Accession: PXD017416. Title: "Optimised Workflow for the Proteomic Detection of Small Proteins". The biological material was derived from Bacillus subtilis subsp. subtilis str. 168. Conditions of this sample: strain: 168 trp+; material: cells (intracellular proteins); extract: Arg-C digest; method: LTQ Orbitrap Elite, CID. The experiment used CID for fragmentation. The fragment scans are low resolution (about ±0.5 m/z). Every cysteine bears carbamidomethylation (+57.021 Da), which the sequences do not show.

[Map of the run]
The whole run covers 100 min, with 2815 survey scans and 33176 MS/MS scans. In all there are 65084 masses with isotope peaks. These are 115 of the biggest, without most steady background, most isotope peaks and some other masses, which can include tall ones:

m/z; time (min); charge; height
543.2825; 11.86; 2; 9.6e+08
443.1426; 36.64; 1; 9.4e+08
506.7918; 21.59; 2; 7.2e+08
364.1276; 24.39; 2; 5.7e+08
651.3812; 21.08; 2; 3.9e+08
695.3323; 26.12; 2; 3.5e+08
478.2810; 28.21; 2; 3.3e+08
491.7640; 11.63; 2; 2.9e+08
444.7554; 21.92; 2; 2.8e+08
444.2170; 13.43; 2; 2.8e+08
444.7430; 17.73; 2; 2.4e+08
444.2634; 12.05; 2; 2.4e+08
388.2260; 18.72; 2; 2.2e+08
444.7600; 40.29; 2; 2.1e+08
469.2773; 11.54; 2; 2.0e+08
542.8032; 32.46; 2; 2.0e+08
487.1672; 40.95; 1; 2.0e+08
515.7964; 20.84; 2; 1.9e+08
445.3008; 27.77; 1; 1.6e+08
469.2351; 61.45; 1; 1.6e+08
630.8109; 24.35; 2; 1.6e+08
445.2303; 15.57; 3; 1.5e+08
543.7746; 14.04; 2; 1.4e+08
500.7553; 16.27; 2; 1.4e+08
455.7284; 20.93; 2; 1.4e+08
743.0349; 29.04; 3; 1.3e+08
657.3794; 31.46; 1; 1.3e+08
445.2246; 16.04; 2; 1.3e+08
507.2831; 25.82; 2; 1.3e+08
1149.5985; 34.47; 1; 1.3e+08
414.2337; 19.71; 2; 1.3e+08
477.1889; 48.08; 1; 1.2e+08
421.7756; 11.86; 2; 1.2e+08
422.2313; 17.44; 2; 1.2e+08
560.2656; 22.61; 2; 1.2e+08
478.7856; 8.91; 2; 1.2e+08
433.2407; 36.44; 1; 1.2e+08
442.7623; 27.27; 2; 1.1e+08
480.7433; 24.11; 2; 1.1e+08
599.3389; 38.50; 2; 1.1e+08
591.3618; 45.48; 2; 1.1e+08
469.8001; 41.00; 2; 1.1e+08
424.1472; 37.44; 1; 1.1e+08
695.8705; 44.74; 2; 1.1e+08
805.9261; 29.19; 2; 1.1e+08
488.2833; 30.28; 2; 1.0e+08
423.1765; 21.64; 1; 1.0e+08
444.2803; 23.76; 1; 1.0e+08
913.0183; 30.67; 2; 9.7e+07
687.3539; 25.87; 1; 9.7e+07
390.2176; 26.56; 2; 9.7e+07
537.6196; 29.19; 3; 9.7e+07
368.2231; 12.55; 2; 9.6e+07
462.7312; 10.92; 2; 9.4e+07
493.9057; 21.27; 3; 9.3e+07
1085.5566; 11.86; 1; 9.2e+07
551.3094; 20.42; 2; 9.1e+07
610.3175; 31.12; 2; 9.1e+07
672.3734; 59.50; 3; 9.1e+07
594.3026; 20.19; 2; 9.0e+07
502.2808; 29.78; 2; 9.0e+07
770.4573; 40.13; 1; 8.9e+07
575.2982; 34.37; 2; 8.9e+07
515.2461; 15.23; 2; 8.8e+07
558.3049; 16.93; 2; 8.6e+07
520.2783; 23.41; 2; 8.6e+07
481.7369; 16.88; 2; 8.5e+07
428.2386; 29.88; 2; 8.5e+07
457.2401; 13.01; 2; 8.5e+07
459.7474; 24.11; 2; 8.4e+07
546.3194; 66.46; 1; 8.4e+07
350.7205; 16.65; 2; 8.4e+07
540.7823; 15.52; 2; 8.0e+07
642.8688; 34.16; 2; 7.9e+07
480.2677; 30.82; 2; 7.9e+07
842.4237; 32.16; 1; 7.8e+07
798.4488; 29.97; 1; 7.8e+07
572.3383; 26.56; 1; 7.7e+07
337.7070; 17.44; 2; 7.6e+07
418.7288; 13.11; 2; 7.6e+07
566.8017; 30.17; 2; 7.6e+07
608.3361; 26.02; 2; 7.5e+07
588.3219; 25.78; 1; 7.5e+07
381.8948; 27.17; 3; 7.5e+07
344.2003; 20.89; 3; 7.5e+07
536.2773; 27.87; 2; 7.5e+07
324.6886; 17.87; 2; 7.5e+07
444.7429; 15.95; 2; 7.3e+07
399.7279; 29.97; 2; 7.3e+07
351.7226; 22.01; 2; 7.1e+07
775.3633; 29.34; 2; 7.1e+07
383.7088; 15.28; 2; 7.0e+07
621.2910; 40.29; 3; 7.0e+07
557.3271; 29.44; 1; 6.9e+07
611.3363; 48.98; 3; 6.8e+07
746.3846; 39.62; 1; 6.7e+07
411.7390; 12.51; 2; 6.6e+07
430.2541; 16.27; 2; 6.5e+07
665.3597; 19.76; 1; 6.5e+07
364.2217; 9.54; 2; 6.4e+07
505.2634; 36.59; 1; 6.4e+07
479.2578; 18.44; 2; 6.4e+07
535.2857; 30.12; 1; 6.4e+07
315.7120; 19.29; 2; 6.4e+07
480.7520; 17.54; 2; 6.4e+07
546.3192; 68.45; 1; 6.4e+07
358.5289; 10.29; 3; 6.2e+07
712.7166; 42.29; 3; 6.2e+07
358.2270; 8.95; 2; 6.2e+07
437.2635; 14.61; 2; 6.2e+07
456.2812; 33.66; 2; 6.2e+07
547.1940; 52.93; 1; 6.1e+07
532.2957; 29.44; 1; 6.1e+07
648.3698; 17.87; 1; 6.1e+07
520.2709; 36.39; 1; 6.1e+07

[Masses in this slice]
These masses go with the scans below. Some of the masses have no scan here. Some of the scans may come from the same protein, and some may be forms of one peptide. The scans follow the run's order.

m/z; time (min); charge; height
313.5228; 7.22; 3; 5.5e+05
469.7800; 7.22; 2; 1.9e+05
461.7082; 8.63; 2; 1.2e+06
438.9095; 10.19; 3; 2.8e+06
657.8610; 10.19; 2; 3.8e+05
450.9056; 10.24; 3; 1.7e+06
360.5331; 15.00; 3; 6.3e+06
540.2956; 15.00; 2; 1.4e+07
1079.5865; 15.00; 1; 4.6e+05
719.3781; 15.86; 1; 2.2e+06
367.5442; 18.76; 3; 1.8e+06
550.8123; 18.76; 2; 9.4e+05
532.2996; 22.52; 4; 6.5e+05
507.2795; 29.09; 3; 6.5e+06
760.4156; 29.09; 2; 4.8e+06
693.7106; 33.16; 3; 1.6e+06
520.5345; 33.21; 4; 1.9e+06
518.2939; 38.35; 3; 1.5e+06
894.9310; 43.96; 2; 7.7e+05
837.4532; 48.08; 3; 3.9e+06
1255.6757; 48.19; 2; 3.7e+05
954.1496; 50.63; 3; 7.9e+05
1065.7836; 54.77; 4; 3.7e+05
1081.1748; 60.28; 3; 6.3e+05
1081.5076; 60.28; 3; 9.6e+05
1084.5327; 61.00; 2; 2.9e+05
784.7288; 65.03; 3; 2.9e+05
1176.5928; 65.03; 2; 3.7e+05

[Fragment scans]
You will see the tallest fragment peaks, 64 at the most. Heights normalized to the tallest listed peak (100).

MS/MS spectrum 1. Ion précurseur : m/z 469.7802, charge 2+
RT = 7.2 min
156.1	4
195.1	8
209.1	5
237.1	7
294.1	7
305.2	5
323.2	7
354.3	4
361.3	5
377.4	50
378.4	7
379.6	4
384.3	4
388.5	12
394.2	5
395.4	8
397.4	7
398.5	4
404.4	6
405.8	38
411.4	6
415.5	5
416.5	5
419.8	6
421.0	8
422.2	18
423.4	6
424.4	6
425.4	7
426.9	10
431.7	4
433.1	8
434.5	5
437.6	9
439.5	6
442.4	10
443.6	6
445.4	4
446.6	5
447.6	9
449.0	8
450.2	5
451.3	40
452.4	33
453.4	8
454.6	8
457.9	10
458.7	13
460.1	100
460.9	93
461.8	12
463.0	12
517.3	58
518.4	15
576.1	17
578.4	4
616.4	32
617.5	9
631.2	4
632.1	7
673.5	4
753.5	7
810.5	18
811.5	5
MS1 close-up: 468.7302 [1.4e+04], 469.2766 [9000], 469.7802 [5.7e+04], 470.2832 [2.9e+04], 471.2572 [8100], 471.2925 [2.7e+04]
Assignment: KGHVGVVSR (very strong, 99%)
What each peak is: 361.3 = y(3) | 460.1 = y(4) | 517.3 = y(5) | 616.4 = y(6) | 753.5 = y(7) | 377.4 = y(7)(2+) | 810.5 = y(8) | 405.8 = y(8)(2+) | 323.2 = b(3) | 422.2 = b(4) | 578.4 = b(6) | 442.4 = y(4)-18 | 305.2 = b(3)-18 | 404.4 = b(4)-18 | 423.4 = b(4) iso1 | 518.4 = y(5) iso1 | 617.5 = y(6) iso1 | 811.5 = y(8) iso1

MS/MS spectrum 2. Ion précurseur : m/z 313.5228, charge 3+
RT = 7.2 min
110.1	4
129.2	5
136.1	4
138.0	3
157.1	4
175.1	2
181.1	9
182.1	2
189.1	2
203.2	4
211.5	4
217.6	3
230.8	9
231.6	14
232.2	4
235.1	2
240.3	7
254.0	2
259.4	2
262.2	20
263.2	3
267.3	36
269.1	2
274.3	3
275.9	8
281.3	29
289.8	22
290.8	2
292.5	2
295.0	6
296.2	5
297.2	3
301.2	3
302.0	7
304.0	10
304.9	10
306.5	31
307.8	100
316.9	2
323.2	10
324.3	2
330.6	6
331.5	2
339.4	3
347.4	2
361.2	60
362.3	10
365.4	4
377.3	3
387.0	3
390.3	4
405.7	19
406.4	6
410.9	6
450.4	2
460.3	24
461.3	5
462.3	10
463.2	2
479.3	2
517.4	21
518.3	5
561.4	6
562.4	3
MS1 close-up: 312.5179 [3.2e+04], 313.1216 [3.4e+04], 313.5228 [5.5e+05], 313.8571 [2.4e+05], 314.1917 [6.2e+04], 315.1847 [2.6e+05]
Same neutral mass as scan 1, in a different charge state and at about the same time. Shared peaks include scan 1's b(3), y(3), y(4), y(5) and y(8)(2+).
Assignment: KGHVGVVSR (very strong, 99%)
What each peak is: 175.1 = y(1) | 262.2 = y(2) | 361.2 = y(3) | 181.1 = y(3)(2+) | 460.3 = y(4) | 230.8 = y(4)(2+) | 517.4 = y(5) | 405.7 = y(8)(2+) | 323.2 = b(3) | 479.3 = b(5) | 289.8 = b(6)(2+) | 157.1 = y(1)-18 | 462.3 = b(5)-17 | 307.8 = precursor-18(3+) | 110.1 = imm. H | 362.3 = y(3) iso1 | 463.2 = b(5)-17 iso1 | 518.3 = y(5) iso1

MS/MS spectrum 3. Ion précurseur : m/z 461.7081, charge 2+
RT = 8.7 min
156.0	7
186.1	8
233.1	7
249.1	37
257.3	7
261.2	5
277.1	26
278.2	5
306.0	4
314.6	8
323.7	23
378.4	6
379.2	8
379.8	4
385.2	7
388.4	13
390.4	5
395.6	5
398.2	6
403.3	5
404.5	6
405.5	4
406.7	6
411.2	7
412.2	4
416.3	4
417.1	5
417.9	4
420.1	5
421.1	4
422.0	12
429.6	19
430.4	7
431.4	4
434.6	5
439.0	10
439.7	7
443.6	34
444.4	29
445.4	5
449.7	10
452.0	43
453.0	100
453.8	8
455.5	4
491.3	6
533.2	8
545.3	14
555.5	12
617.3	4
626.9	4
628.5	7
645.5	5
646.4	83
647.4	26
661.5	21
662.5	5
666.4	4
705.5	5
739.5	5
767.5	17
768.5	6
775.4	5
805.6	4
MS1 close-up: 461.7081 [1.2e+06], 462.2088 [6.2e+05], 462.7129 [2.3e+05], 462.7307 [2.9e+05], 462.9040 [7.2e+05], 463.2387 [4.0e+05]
Assignment: FETCKTH (very strong, 99%)
What each peak is: 257.3 = y(2) | 385.2 = y(3) | 545.3 = y(4) | 646.4 = y(5) | 323.7 = y(5)(2+) | 775.4 = y(6) | 388.4 = y(6)(2+) | 277.1 = b(2) | 666.4 = b(5) | 767.5 = b(6) | 249.1 = a(2) | 453.0 = precursor-18(2+) | 647.4 = y(5) iso1 | 768.5 = b(6) iso1

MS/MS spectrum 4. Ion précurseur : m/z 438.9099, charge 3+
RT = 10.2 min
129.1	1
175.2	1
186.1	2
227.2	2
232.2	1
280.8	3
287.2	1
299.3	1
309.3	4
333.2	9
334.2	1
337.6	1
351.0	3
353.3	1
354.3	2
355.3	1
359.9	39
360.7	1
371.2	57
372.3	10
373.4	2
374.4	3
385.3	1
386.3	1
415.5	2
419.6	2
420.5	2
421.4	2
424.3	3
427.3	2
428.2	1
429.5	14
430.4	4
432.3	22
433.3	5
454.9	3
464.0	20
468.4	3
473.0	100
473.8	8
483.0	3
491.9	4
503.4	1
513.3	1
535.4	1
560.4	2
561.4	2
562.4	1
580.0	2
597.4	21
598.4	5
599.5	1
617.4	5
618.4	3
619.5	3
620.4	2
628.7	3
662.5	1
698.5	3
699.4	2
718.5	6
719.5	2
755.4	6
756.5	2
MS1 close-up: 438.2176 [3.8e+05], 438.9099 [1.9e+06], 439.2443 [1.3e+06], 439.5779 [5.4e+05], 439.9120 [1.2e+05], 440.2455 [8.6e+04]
Assignment: RVDPETGKVTGR (very strong, 99%)
What each peak is: 333.2 = y(3) | 432.3 = y(4) | 560.4 = y(5) | 280.8 = y(5)(2+) | 617.4 = y(6) | 309.3 = y(6)(2+) | 718.5 = y(7) | 359.9 = y(7)(2+) | 424.3 = y(8)(2+) | 473.0 = y(9)(2+) | 371.2 = b(3) | 468.4 = b(4) | 597.4 = b(5) | 698.5 = b(6) | 755.4 = b(7) | 491.9 = b(9)(2+) | 464.0 = y(9)-18(2+) | 372.3 = b(3) iso1 | 598.4 = b(5) iso1 | 699.4 = b(6) iso1 | 719.5 = y(7) iso1 | 756.5 = b(7) iso1

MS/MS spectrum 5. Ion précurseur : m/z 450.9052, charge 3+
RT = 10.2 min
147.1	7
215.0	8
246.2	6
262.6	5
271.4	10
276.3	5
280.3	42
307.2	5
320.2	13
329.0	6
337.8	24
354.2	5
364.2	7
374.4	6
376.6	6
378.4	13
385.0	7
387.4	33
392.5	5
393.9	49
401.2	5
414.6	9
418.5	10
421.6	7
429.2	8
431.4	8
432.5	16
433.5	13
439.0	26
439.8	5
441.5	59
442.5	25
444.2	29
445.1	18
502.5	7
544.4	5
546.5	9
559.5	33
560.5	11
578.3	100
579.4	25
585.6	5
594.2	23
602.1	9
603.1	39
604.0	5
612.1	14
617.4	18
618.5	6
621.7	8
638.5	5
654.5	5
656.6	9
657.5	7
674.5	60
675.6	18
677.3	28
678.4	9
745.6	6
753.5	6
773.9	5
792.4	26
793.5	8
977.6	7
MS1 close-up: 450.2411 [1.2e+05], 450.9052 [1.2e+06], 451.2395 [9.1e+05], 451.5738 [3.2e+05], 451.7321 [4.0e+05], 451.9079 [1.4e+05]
Assignment: RYEEVDGQKVK (very strong, 99%)
What each peak is: 147.1 = y(1) | 246.2 = y(2) | 374.4 = y(3) | 502.5 = y(4) | 559.5 = y(5) | 280.3 = y(5)(2+) | 674.5 = y(6) | 337.8 = y(6)(2+) | 387.4 = y(7)(2+) | 320.2 = b(2) | 578.3 = b(4) | 677.3 = b(5) | 792.4 = b(6) | 977.6 = b(8) | 603.1 = b(10)(2+) | 378.4 = y(7)-18(2+) | 431.4 = b(3)-18 | 544.4 = b(9)-18(2+) | 560.5 = y(5) iso1 | 579.4 = b(4) iso1 | 675.6 = y(6) iso1 | 678.4 = b(5) iso1 | 793.5 = b(6) iso1

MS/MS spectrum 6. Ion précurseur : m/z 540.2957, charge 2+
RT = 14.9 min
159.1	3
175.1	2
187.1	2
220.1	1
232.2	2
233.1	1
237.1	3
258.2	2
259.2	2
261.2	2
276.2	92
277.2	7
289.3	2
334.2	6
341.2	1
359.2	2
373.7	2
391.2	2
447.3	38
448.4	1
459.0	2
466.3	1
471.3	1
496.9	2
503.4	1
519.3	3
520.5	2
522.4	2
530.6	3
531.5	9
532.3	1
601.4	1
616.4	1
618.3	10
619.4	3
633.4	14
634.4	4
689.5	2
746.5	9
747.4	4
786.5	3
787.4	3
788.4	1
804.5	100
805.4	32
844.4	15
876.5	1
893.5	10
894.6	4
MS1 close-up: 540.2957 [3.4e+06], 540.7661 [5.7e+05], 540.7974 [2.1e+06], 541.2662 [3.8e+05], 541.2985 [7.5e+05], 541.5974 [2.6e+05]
Assignment: SVFINKDTR (very strong, 99%)
What each peak is: 276.2 = y(2) | 391.2 = y(3) | 519.3 = y(4) | 633.4 = y(5) | 746.5 = y(6) | 893.5 = y(7) | 334.2 = b(3) | 447.3 = b(4) | 804.5 = b(7) | 786.5 = b(7)-18 | 159.1 = a(2) | 531.5 = precursor-18(2+) | 448.4 = b(4) iso1 | 634.4 = y(5) iso1 | 747.4 = y(6) iso1 | 805.4 = b(7) iso1 | 894.6 = y(7) iso1

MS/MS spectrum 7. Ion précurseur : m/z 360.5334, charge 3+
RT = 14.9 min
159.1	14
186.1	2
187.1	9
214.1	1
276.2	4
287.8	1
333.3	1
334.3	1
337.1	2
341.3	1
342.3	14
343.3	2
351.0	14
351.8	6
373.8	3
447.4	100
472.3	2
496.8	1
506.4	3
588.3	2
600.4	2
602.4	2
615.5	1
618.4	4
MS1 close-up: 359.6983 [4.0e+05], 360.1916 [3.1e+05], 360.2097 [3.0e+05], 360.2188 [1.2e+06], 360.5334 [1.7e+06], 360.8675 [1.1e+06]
Assignment: SVFINKDTR (strong, 95%)
What each peak is: 276.2 = y(2) | 373.8 = y(6)(2+) | 187.1 = b(2) | 159.1 = a(2) | 447.4 = y(7)(2+) or b(4)

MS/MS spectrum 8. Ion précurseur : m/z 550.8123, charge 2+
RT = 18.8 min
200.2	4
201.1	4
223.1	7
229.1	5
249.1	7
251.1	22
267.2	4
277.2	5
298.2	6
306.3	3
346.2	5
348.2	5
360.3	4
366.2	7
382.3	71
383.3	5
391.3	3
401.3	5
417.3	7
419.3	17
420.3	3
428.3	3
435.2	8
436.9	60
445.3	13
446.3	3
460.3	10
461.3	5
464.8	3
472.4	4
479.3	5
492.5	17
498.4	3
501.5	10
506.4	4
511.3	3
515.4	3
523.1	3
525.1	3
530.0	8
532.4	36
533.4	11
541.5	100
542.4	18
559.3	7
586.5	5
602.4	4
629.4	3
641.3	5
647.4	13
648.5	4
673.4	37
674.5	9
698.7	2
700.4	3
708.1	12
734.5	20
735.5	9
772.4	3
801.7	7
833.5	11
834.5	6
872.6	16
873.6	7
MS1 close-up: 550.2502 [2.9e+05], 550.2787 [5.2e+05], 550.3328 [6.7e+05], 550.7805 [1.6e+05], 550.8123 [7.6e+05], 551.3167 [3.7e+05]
Assignment: VEAKNVWVR (very strong, 99%)
What each peak is: 460.3 = y(3) | 559.3 = y(4) | 673.4 = y(5) | 401.3 = y(6)(2+) | 872.6 = y(7) | 436.9 = y(7)(2+) | 501.5 = y(8)(2+) | 229.1 = b(2) | 428.3 = b(4) | 492.5 = y(8)-18(2+) | 541.5 = precursor-18(2+) | 674.5 = y(5) iso1 | 873.6 = y(7) iso1

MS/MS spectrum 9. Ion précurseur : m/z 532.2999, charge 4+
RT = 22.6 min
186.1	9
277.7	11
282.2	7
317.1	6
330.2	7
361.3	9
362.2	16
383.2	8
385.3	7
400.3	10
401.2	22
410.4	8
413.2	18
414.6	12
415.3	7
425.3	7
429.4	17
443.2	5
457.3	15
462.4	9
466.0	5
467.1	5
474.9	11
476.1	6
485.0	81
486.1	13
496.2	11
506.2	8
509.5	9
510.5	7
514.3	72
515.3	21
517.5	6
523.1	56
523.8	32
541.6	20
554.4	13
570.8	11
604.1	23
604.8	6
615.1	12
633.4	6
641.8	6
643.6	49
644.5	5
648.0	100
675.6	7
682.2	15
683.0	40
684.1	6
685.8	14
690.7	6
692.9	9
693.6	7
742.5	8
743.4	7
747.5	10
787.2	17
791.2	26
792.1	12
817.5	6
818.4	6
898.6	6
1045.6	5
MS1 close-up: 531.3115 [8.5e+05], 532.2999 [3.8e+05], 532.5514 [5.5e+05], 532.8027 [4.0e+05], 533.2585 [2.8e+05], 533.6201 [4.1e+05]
Assignment: ANMTKPVVGFIGGKTAPPGKR (very strong, 99%)
What each peak is: 457.3 = y(4) | 554.4 = y(5) | 277.7 = y(5)(2+) | 485.0 = y(10)(2+) | 541.6 = y(11)(2+) | 615.1 = y(12)(2+) | 643.6 = y(13)(2+) | 429.4 = y(13)(3+) | 692.9 = y(14)(2+) | 791.2 = y(16)(2+) | 604.1 = y(18)(3+) | 648.0 = y(19)(3+) | 186.1 = b(2) | 317.1 = b(3) | 898.6 = b(9) | 1045.6 = b(10) | 523.1 = b(10)(2+) | 787.2 = b(16)(2+) | 400.3 = b(4)-18 | 401.2 = b(4)-17 | 514.3 = b(10)-18(2+) | 570.8 = b(11)-18(2+) or y(17)(3+) | 742.5 = b(7) or y(15)(2+)

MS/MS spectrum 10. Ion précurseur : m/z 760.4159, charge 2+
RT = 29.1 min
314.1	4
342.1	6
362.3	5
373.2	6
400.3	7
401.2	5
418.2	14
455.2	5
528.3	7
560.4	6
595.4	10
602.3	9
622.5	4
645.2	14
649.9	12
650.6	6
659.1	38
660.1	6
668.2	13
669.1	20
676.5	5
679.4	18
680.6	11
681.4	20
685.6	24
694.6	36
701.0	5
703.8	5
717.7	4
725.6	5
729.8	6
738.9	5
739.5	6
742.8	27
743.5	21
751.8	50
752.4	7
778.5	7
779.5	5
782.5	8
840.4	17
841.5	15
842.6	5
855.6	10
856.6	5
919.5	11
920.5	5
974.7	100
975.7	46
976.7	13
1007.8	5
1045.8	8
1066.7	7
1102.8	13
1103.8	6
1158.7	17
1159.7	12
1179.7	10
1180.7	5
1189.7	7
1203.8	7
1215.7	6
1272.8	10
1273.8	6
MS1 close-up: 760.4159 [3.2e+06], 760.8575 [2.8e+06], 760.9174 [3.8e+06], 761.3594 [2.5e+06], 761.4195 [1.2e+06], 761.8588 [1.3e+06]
Assignment: ANMTKPVVGFIGGKT (very strong, 99%)
What each peak is: 362.3 = y(4) | 622.5 = y(6) | 679.4 = y(7) | 778.5 = y(8) | 974.7 = y(10) | 1102.8 = y(11) | 1203.8 = y(12) | 602.3 = y(12)(2+) | 668.2 = y(13)(2+) | 418.2 = b(4) | 1158.7 = b(11) | 1215.7 = b(12) | 1272.8 = b(13) | 659.1 = y(13)-18(2+) | 400.3 = b(4)-18 | 528.3 = b(5)-18 | 751.8 = precursor-18(2+) | 975.7 = y(10) iso1 | 1103.8 = y(11) iso1 | 1159.7 = b(11) iso1 | 1273.8 = b(13) iso1

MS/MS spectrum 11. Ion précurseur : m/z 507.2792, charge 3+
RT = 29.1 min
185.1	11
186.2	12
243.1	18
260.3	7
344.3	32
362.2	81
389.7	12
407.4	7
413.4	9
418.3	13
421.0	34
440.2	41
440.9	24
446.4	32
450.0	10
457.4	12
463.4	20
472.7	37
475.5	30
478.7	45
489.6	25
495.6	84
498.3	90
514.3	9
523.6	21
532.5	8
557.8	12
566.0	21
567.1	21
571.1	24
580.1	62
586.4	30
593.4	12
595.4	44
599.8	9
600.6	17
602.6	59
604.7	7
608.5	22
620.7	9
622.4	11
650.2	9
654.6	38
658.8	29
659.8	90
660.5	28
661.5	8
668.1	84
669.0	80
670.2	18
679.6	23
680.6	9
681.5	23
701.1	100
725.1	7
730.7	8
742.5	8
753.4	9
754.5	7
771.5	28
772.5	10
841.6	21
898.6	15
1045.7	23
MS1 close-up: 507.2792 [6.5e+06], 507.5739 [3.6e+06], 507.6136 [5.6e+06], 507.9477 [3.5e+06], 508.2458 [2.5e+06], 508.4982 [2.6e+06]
Same neutral mass as scan 10, at another charge and at about the same time. The peaks in common include scan 10's b(4), y(4), y(6), y(7), y(12)(2+) and y(13)(2+).
Assignment: ANMTKPVVGFIGGKT (very strong, 99%)
What each peak is: 362.2 = y(4) | 475.5 = y(5) | 622.4 = y(6) | 679.6 = y(7) | 389.7 = y(8)(2+) | 602.6 = y(12)(2+) | 668.1 = y(13)(2+) | 725.1 = y(14)(2+) | 186.2 = b(2) | 418.3 = b(4) | 742.5 = b(7) | 841.6 = b(8) | 898.6 = b(9) | 450.0 = b(9)(2+) | 1045.7 = b(10) | 523.6 = b(10)(2+) | 580.1 = b(11)(2+) | 608.5 = b(12)(2+) | 701.1 = b(14)(2+) | 440.9 = b(9)-18(2+) | 514.3 = b(10)-18(2+) | 680.6 = y(7) iso1

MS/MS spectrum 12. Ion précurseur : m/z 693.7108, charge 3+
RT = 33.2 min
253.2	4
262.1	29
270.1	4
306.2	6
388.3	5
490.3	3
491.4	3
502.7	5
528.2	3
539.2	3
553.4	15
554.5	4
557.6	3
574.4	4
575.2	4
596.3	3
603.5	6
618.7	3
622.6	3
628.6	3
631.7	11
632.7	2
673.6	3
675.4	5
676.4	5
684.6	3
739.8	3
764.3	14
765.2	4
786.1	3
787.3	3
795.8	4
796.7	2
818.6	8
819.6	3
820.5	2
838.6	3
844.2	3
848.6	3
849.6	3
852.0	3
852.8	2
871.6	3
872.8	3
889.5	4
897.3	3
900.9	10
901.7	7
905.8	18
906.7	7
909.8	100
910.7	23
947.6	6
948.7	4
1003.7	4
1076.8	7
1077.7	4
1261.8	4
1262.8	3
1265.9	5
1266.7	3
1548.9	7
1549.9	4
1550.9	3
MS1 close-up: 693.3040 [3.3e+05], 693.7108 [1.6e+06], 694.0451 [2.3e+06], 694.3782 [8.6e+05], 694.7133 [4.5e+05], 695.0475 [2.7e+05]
Assignment: LRPGEPPTVENAKSLLDSR (very strong, 99%)
What each peak is: 262.1 = y(2) | 490.3 = y(4) | 603.5 = y(5) | 818.6 = y(7) | 889.5 = y(8) | 1003.7 = y(9) | 764.3 = y(14)(2+) | 905.8 = y(17)(2+) | 553.4 = b(5) | 848.6 = b(8) | 947.6 = b(9) | 1076.8 = b(10) | 1261.8 = b(12) | 631.7 = b(12)(2+) | 852.0 = b(16)(2+) | 909.8 = b(17)(2+) | 871.6 = y(8)-18 | 900.9 = b(17)-18(2+) or b(17)-17(2+) | 554.5 = b(5) iso1 | 819.6 = y(7) iso1 | 948.7 = b(9) iso1 | 1077.7 = b(10) iso1 | 1262.8 = b(12) iso1

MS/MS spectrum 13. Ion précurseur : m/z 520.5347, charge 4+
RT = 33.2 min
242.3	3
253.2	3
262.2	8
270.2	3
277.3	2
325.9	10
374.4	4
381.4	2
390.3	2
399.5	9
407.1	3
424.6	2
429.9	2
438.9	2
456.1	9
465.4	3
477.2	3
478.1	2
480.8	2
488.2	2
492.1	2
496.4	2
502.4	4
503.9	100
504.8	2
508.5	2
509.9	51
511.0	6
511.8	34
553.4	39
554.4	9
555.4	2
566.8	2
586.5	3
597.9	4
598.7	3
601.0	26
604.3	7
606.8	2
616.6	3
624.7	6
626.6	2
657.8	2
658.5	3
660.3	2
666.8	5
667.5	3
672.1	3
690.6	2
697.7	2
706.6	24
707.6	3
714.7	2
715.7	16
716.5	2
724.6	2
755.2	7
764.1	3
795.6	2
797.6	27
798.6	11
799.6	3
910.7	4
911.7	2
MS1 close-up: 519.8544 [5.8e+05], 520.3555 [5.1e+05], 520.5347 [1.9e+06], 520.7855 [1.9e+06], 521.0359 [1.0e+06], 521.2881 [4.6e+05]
The same neutral mass as scan 12, in a different charge state and at about the same time. Shared peaks include scan 12's b(5), y(2) and y(14)(2+).
Assignment: LRPGEPPTVENAKSLLDSR (very strong, 99%)
What each peak is: 262.2 = y(2) | 502.4 = y(9)(2+) | 566.8 = y(10)(2+) | 616.6 = y(11)(2+) | 715.7 = y(13)(2+) | 764.1 = y(14)(2+) | 509.9 = y(14)(3+) | 270.2 = b(2) | 553.4 = b(5) | 325.9 = b(6)(2+) | 706.6 = y(13)-18(2+) | 503.9 = y(14)-18(3+) | 253.2 = b(2)-17 | 242.3 = a(2) | 554.4 = b(5) iso1

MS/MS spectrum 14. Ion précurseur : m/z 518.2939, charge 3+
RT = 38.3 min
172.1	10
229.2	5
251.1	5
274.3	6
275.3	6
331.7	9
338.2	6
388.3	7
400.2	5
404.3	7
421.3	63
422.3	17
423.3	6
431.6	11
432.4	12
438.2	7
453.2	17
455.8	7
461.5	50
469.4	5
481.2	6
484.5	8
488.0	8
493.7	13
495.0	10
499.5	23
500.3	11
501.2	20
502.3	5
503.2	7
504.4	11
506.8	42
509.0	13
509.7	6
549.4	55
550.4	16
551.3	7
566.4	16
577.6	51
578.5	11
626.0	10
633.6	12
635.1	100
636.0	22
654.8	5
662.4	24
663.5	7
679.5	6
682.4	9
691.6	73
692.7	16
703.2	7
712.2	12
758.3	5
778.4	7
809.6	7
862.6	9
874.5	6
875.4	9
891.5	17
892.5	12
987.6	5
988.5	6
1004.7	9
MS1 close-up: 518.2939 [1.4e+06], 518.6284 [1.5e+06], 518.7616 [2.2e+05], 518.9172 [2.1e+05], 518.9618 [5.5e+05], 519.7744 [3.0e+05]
Assignment: GNLDKYSLLKFVR (strong, 90%)
What each peak is: 274.3 = y(2) | 421.3 = y(3) | 549.4 = y(4) | 275.3 = y(4)(2+) | 662.4 = y(5) | 331.7 = y(5)(2+) | 388.3 = y(6)(2+) | 862.6 = y(7) | 431.6 = y(7)(2+) | 577.6 = y(9)(2+) | 635.1 = y(10)(2+) | 691.6 = y(11)(2+) | 461.5 = y(11)(3+) | 499.5 = y(12)(3+) | 172.1 = b(2) | 400.2 = b(4) | 778.4 = b(7) | 891.5 = b(8) | 1004.7 = b(9) | 404.3 = y(3)-17 | 504.4 = y(8)-18(2+) | 626.0 = y(10)-18(2+) | 682.4 = y(11)-18(2+) | 422.3 = y(3) iso1 | 550.4 = y(4) iso1 | 663.5 = y(5) iso1 | 892.5 = b(8) iso1

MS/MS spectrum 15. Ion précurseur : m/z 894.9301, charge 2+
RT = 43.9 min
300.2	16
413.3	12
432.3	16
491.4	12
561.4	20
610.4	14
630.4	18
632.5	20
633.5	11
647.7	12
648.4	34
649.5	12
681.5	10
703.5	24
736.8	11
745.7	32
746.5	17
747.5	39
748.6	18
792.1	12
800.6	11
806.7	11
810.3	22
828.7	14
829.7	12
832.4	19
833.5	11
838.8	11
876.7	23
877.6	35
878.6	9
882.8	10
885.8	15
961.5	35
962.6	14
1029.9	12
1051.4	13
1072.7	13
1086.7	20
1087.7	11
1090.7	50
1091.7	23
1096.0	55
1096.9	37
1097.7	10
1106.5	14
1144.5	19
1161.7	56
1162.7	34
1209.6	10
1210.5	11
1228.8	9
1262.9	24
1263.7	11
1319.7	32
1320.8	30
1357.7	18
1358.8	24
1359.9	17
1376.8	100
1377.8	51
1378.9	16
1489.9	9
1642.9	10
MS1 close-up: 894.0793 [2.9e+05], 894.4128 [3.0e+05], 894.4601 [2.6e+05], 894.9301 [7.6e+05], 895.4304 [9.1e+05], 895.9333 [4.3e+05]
Assignment: IGEIGGTAEEEAAEWVK (very strong, 99%)
What each peak is: 432.3 = y(3) | 561.4 = y(4) | 632.5 = y(5) | 703.5 = y(6) | 832.4 = y(7) | 961.5 = y(8) | 1090.7 = y(9) | 1161.7 = y(10) | 1319.7 = y(12) | 1376.8 = y(13) | 1489.9 = y(14) | 745.7 = y(14)(2+) | 300.2 = b(3) | 413.3 = b(4) | 1086.7 = b(11) | 1228.8 = b(13) | 1357.7 = b(14) | 1642.9 = b(16) | 610.4 = b(7)-18 | 681.5 = b(8)-18 | 800.6 = a(9) | 633.5 = y(5) iso1 | 833.5 = y(7) iso1 | 962.6 = y(8) iso1 | 1087.7 = b(11) iso1 | 1091.7 = y(9) iso1 | 1162.7 = y(10) iso1 | 1320.8 = y(12) iso1 | 1377.8 = y(13) iso1

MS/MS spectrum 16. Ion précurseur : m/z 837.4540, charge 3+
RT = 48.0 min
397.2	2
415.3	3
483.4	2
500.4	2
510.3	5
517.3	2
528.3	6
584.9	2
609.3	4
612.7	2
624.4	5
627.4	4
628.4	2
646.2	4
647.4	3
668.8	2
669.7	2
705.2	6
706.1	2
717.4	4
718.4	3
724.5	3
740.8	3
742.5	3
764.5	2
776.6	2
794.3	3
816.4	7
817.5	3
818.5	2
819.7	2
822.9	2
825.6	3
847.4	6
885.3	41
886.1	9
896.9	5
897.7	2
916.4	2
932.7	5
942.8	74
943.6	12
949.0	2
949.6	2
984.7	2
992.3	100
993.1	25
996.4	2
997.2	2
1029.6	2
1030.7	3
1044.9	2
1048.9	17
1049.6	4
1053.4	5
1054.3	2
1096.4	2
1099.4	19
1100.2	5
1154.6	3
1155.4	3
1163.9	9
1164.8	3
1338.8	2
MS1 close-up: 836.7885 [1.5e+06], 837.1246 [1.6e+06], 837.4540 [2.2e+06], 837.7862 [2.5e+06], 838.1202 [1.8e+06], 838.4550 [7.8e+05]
Assignment: LAETLVDPETGEILAEKGQILDR (strong, 90%)
What each peak is: 1029.6 = y(9) | 885.3 = y(16)(2+) | 942.8 = y(17)(2+) | 992.3 = y(18)(2+) | 1048.9 = y(19)(2+) | 1099.4 = y(20)(2+) | 1163.9 = y(21)(2+) | 528.3 = b(5) | 742.5 = b(7) | 397.2 = b(4)-18 | 510.3 = b(5)-18 | 609.3 = b(6)-18

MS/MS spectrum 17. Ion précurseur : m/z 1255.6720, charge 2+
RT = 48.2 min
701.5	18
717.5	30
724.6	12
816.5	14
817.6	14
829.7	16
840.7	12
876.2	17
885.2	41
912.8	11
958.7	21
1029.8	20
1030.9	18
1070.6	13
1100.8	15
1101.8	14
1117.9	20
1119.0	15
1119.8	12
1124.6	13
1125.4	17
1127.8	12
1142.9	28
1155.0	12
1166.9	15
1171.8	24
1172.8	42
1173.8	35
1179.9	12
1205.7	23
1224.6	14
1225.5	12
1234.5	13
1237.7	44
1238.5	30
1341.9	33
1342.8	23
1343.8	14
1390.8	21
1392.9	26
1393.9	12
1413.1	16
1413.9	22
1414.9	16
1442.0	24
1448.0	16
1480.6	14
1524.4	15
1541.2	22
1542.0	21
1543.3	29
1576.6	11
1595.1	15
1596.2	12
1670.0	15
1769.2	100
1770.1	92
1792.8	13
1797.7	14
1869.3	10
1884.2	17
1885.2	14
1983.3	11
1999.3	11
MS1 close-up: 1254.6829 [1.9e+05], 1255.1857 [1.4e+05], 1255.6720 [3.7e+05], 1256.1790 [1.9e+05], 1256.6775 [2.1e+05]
Assignment: LAETLVDPETGEILAEKGQILDR (strong, 90%)
What each peak is: 701.5 = y(6) | 829.7 = y(7) | 958.7 = y(8) | 1029.8 = y(9) | 1142.9 = y(10) | 1442.0 = y(13) | 1769.2 = y(16) | 885.2 = y(16)(2+) | 1884.2 = y(17) | 1983.3 = y(18) | 724.6 = b(7)-18 | 1770.1 = y(16) iso1 | 1885.2 = y(17) iso1

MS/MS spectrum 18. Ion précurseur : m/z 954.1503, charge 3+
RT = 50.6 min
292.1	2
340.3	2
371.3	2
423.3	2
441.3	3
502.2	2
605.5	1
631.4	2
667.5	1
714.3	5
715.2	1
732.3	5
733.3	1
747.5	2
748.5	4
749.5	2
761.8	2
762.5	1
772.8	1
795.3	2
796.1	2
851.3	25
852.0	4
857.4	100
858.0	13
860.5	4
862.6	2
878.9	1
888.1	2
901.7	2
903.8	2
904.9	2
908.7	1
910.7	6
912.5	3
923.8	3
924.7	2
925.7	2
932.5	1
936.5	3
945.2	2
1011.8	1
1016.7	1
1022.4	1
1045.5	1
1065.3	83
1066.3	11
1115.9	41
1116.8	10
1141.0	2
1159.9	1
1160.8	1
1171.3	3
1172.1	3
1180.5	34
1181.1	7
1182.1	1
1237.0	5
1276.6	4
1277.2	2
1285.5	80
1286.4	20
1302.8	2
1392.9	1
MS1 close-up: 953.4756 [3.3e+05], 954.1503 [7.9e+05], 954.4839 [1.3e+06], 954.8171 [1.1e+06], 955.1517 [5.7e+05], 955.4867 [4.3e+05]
Assignment: MCPIETPEGPNIGLINSLSSYAKVNR (strong, 90%)
What each peak is: 923.8 = y(17)(2+) | 1065.3 = y(20)(2+) | 1115.9 = y(21)(2+) | 1180.5 = y(22)(2+) | 1285.5 = y(24)(2+) | 857.4 = y(24)(3+) | 910.7 = y(25)(3+) | 292.1 = b(2) | 631.4 = b(5) | 732.3 = b(6) | 912.5 = b(17)(2+) | 1171.3 = y(22)-18(2+) | 851.3 = y(24)-18(3+) | 714.3 = b(6)-18 | 715.2 = b(6)-18 iso1 | 733.3 = b(6) iso1

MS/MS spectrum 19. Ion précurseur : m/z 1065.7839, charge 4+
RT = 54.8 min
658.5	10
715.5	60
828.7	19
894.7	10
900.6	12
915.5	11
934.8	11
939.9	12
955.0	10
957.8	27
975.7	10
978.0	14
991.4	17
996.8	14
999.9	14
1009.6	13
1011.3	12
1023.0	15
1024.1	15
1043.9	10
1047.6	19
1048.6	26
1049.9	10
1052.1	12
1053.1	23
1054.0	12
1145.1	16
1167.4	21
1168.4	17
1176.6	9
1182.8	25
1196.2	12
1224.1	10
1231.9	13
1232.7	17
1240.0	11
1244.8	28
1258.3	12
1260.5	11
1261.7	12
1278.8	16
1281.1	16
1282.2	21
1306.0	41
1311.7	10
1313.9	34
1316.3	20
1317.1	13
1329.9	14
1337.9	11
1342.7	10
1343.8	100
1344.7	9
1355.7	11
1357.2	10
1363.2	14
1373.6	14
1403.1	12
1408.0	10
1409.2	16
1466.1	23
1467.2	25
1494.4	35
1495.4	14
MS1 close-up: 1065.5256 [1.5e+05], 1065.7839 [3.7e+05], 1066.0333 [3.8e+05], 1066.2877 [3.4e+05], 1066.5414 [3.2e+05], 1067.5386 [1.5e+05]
Assignment: SNQGTCYNQRPIVSVGDEVVKGEILADGPSMELGELALGR picked at isotope +1 (weak, 50%); else SN(deam)QGTCYNQRPIVSVGDEVVKGEILADGPSMELGELALGR (very weak, 10%); else SNQ(deam)GTCYNQRPIVSVGDEVVKGEILADGPSMELGELALGR (very weak, 10%); else SNQGTCYNQ(deam)RPIVSVGDEVVKGEILADGPSMELGELALGR (very weak, 10%); else something else (very weak, 20%)
What each peak is, taking the likeliest candidate: 658.5 = y(6) | 715.5 = y(7) | 828.7 = y(8) | 957.8 = y(9) | 1329.9 = y(13) | 1053.1 = b(19)(2+) | 1316.3 = b(24)(2+) | 1466.1 = b(27)(2+) | 1494.4 = b(28)(2+) | 1306.0 = b(37)(3+) | 1343.8 = b(38)(3+) | 1311.7 = y(13)-18

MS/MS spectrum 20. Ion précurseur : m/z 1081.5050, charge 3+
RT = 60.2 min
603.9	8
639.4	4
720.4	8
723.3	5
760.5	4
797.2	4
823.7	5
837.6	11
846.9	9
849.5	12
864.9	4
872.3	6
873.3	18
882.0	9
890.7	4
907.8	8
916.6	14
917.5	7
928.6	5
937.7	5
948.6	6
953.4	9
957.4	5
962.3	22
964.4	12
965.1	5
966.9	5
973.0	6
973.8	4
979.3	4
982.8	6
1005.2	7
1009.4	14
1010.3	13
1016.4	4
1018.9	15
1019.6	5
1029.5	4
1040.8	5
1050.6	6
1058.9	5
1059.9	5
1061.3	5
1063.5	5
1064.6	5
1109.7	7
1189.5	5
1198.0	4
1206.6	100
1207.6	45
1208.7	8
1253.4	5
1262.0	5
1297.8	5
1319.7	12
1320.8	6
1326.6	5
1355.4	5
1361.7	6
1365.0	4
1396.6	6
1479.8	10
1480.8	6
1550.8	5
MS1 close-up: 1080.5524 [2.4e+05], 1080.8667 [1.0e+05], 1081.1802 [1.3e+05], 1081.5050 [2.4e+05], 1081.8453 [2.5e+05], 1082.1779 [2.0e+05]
Assignment: VDYMDVSPKQVVSAATACIPFLENDDSNR picked at isotope +1 (moderate, 70%); else VDYMDVSPKQ(deam)VVSAATACIPFLENDDSNR (very weak, 15%)
A deamidated peptide is hard to tell from a heavier isotope of the unmodified one.
What each peak is, taking the likeliest candidate: 720.4 = y(6) | 849.5 = y(7) | 1109.7 = y(9) | 1206.6 = y(10) | 1319.7 = y(11) | 1479.8 = y(12) | 1550.8 = y(13) | 723.3 = b(6) | 1361.7 = b(12) | 760.5 = b(14)(2+) | 846.9 = b(16)(2+) | 882.0 = b(17)(2+) | 1018.9 = b(19)(2+) | 837.6 = b(16)-18(2+) | 873.3 = b(17)-18(2+) | 953.4 = b(18)-18(2+) or b(18)-17(2+) | 962.3 = b(18)(2+) or y(8) | 1207.6 = y(10) iso1 | 1320.8 = y(11) iso1 | 1480.8 = y(12) iso1

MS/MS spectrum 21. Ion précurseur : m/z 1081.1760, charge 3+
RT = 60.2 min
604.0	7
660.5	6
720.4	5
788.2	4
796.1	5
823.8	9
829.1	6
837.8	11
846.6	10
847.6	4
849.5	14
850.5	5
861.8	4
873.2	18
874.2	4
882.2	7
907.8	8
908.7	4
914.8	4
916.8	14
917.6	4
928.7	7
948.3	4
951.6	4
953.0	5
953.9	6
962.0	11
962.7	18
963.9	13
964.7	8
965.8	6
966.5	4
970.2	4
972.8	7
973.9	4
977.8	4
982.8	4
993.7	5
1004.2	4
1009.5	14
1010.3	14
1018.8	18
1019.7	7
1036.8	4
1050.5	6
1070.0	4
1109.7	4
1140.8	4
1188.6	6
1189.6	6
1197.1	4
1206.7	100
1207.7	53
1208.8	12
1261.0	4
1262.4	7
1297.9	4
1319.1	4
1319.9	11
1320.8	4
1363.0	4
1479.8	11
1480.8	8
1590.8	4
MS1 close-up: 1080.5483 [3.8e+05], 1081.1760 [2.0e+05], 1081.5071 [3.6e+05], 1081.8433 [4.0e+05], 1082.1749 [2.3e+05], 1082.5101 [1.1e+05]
Assignment: VDYMDVSPKQVVSAATACIPFLENDDSNR (strong, 90%)
What each peak is: 720.4 = y(6) | 849.5 = y(7) | 962.7 = y(8) | 1109.7 = y(9) | 1206.7 = y(10) | 1319.9 = y(11) | 1479.8 = y(12) | 1590.8 = b(15) | 796.1 = b(15)(2+) | 846.6 = b(16)(2+) | 882.2 = b(17)(2+) | 962.0 = b(18)(2+) | 1018.8 = b(19)(2+) | 1140.8 = b(21)(2+) | 837.8 = b(16)-18(2+) | 873.2 = b(17)-18(2+) | 850.5 = y(7) iso1 | 1207.7 = y(10) iso1 | 1320.8 = y(11) iso1 | 1480.8 = y(12) iso1

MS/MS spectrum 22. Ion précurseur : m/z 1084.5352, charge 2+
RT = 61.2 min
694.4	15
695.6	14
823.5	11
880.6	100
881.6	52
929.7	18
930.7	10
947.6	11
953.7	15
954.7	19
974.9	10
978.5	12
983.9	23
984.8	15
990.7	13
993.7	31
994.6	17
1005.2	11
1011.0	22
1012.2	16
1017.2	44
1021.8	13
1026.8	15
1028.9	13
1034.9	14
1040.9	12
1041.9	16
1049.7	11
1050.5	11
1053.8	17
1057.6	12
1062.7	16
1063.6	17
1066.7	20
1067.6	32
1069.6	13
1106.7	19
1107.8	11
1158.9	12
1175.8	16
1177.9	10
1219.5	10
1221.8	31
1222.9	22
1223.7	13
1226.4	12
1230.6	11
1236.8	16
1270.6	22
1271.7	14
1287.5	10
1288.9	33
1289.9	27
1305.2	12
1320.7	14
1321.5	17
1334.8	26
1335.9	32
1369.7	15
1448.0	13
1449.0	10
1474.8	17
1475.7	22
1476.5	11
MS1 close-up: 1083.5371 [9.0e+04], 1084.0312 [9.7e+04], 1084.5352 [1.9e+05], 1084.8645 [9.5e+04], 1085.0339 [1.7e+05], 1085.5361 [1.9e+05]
Assignment: GFGSDQEILDLIGENEYLR (very strong, 99%)
What each peak is: 694.4 = y(5) | 823.5 = y(6) | 880.6 = y(7) | 993.7 = y(8) | 1106.7 = y(9) | 1221.8 = y(10) | 1334.8 = y(11) | 1448.0 = y(12) | 947.6 = b(9) | 1062.7 = b(10) | 1175.8 = b(11) | 1288.9 = b(12) | 1474.8 = b(14) | 881.6 = y(7) iso1 | 994.6 = y(8) iso1 | 1107.8 = y(9) iso1 | 1222.9 = y(10) iso1 | 1289.9 = b(12) iso1 | 1449.0 = y(12) iso1

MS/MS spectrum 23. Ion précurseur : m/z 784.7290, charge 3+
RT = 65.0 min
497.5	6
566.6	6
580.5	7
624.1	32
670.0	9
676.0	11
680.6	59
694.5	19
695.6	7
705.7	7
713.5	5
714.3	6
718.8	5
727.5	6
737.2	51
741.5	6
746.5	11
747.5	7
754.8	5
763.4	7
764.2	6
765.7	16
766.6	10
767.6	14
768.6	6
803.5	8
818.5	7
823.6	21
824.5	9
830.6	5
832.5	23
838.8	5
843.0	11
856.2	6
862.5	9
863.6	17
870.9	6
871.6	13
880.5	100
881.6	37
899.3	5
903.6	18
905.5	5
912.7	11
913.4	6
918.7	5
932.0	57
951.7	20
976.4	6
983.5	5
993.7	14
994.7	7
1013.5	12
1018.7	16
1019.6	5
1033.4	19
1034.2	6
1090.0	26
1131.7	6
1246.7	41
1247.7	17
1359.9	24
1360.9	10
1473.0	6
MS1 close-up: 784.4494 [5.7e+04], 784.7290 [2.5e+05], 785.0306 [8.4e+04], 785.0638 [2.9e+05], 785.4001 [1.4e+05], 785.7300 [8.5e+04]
Against scan 22, this peptide measures about 184.11 Da heavier. The peaks in common include that scan's y(5), y(6), y(7) and y(8). Shifted by that mass: scan 22's b(9) to 1131.7 (b(11) here), b(10) to 1246.7 (b(12) here), b(11) to 1359.9 (b(13) here), b(12) to 1473.0 (b(14) here).
Assignment: ALGFGSDQEILDLIGENEYLR (strong, 90%)
What each peak is: 580.5 = y(4) | 694.5 = y(5) | 823.6 = y(6) | 880.5 = y(7) | 993.7 = y(8) | 497.5 = y(8)(2+) | 905.5 = b(9) | 1018.7 = b(10) | 1131.7 = b(11) | 566.6 = b(11)(2+) | 1246.7 = b(12) | 624.1 = b(12)(2+) | 1359.9 = b(13) | 680.6 = b(13)(2+) | 1473.0 = b(14) | 737.2 = b(14)(2+) | 765.7 = b(15)(2+) | 951.7 = b(18)(2+) | 1033.4 = b(19)(2+) | 1090.0 = b(20)(2+) | 862.5 = y(7)-18 | 863.6 = y(7)-17 | 695.6 = y(5) iso1 | 824.5 = y(6) iso1 | 881.6 = y(7) iso1 | 994.7 = y(8) iso1 | 1019.6 = b(10) iso1 | 1247.7 = b(12) iso1 | 1360.9 = b(13) iso1

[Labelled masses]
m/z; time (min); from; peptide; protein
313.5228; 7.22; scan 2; KGHVGVVSR; sucD
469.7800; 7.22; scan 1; KGHVGVVSR; sucD
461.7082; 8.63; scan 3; FETCKTH; sucD
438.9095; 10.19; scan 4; RVDPETGKVTGR; rpoB
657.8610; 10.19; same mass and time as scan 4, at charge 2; RVDPETGKVTGR; rpoB
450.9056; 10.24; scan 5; RYEEVDGQKVK; rpoB
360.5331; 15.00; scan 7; SVFINKDTR; sucD
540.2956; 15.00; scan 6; SVFINKDTR; sucD
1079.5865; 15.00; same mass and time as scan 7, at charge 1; SVFINKDTR; sucD
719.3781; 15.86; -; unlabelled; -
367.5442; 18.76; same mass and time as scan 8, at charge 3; VEAKNVWVR; rpoB
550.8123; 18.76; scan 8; VEAKNVWVR; rpoB
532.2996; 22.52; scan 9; ANMTKPVVGFIGGKTAPPGKR; sucD
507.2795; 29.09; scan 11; ANMTKPVVGFIGGKT; sucD
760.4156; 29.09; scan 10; ANMTKPVVGFIGGKT; sucD
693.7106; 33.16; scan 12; LRPGEPPTVENAKSLLDSR; rpoB
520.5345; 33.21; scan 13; LRPGEPPTVENAKSLLDSR; rpoB
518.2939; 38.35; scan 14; GNLDKYSLLKFVR; rpoB
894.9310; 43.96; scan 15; IGEIGGTAEEEAAEWVK; sucD
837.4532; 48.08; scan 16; LAETLVDPETGEILAEKGQILDR; rpoB
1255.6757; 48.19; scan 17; LAETLVDPETGEILAEKGQILDR; rpoB
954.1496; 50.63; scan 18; MCPIETPEGPNIGLINSLSSYAKVNR; rpoB
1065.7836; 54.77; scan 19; SNQGTCYNQRPIVSVGDEVVKGEILADGPSMELGELALGR picked at isotope +1 (only a guess); rpoB, if the peptide is right
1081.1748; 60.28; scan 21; VDYMDVSPKQVVSAATACIPFLENDDSNR; rpoB
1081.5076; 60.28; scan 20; VDYMDVSPKQVVSAATACIPFLENDDSNR picked at isotope +1 (uncertain); rpoB
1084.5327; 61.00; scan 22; GFGSDQEILDLIGENEYLR; rpoB
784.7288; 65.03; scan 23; ALGFGSDQEILDLIGENEYLR; rpoB
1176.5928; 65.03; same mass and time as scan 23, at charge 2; ALGFGSDQEILDLIGENEYLR; rpoB

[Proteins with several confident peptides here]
- Scans 1, 2, 3, 6, 7, 9, 10, 11 and 15: 6 peptides of Succinate--CoA ligase [ADP-forming] subunit alpha (sucD, P80865). These scans cover residues 2-10, 145-153, 207-244 and 294-300 of its 300 residues.
- Scans 4, 5, 8, 12, 13, 14, 16, 17, 18, 20, 21, 22 and 23: 10 peptides of DNA-directed RNA polymerase subunit beta (rpoB, P37870). These scans cover residues 198-218, 240-258, 290-312, 514-539, 549-560, 608-636 and 685-717 of its 1193 residues. Scan 19 may belong here too.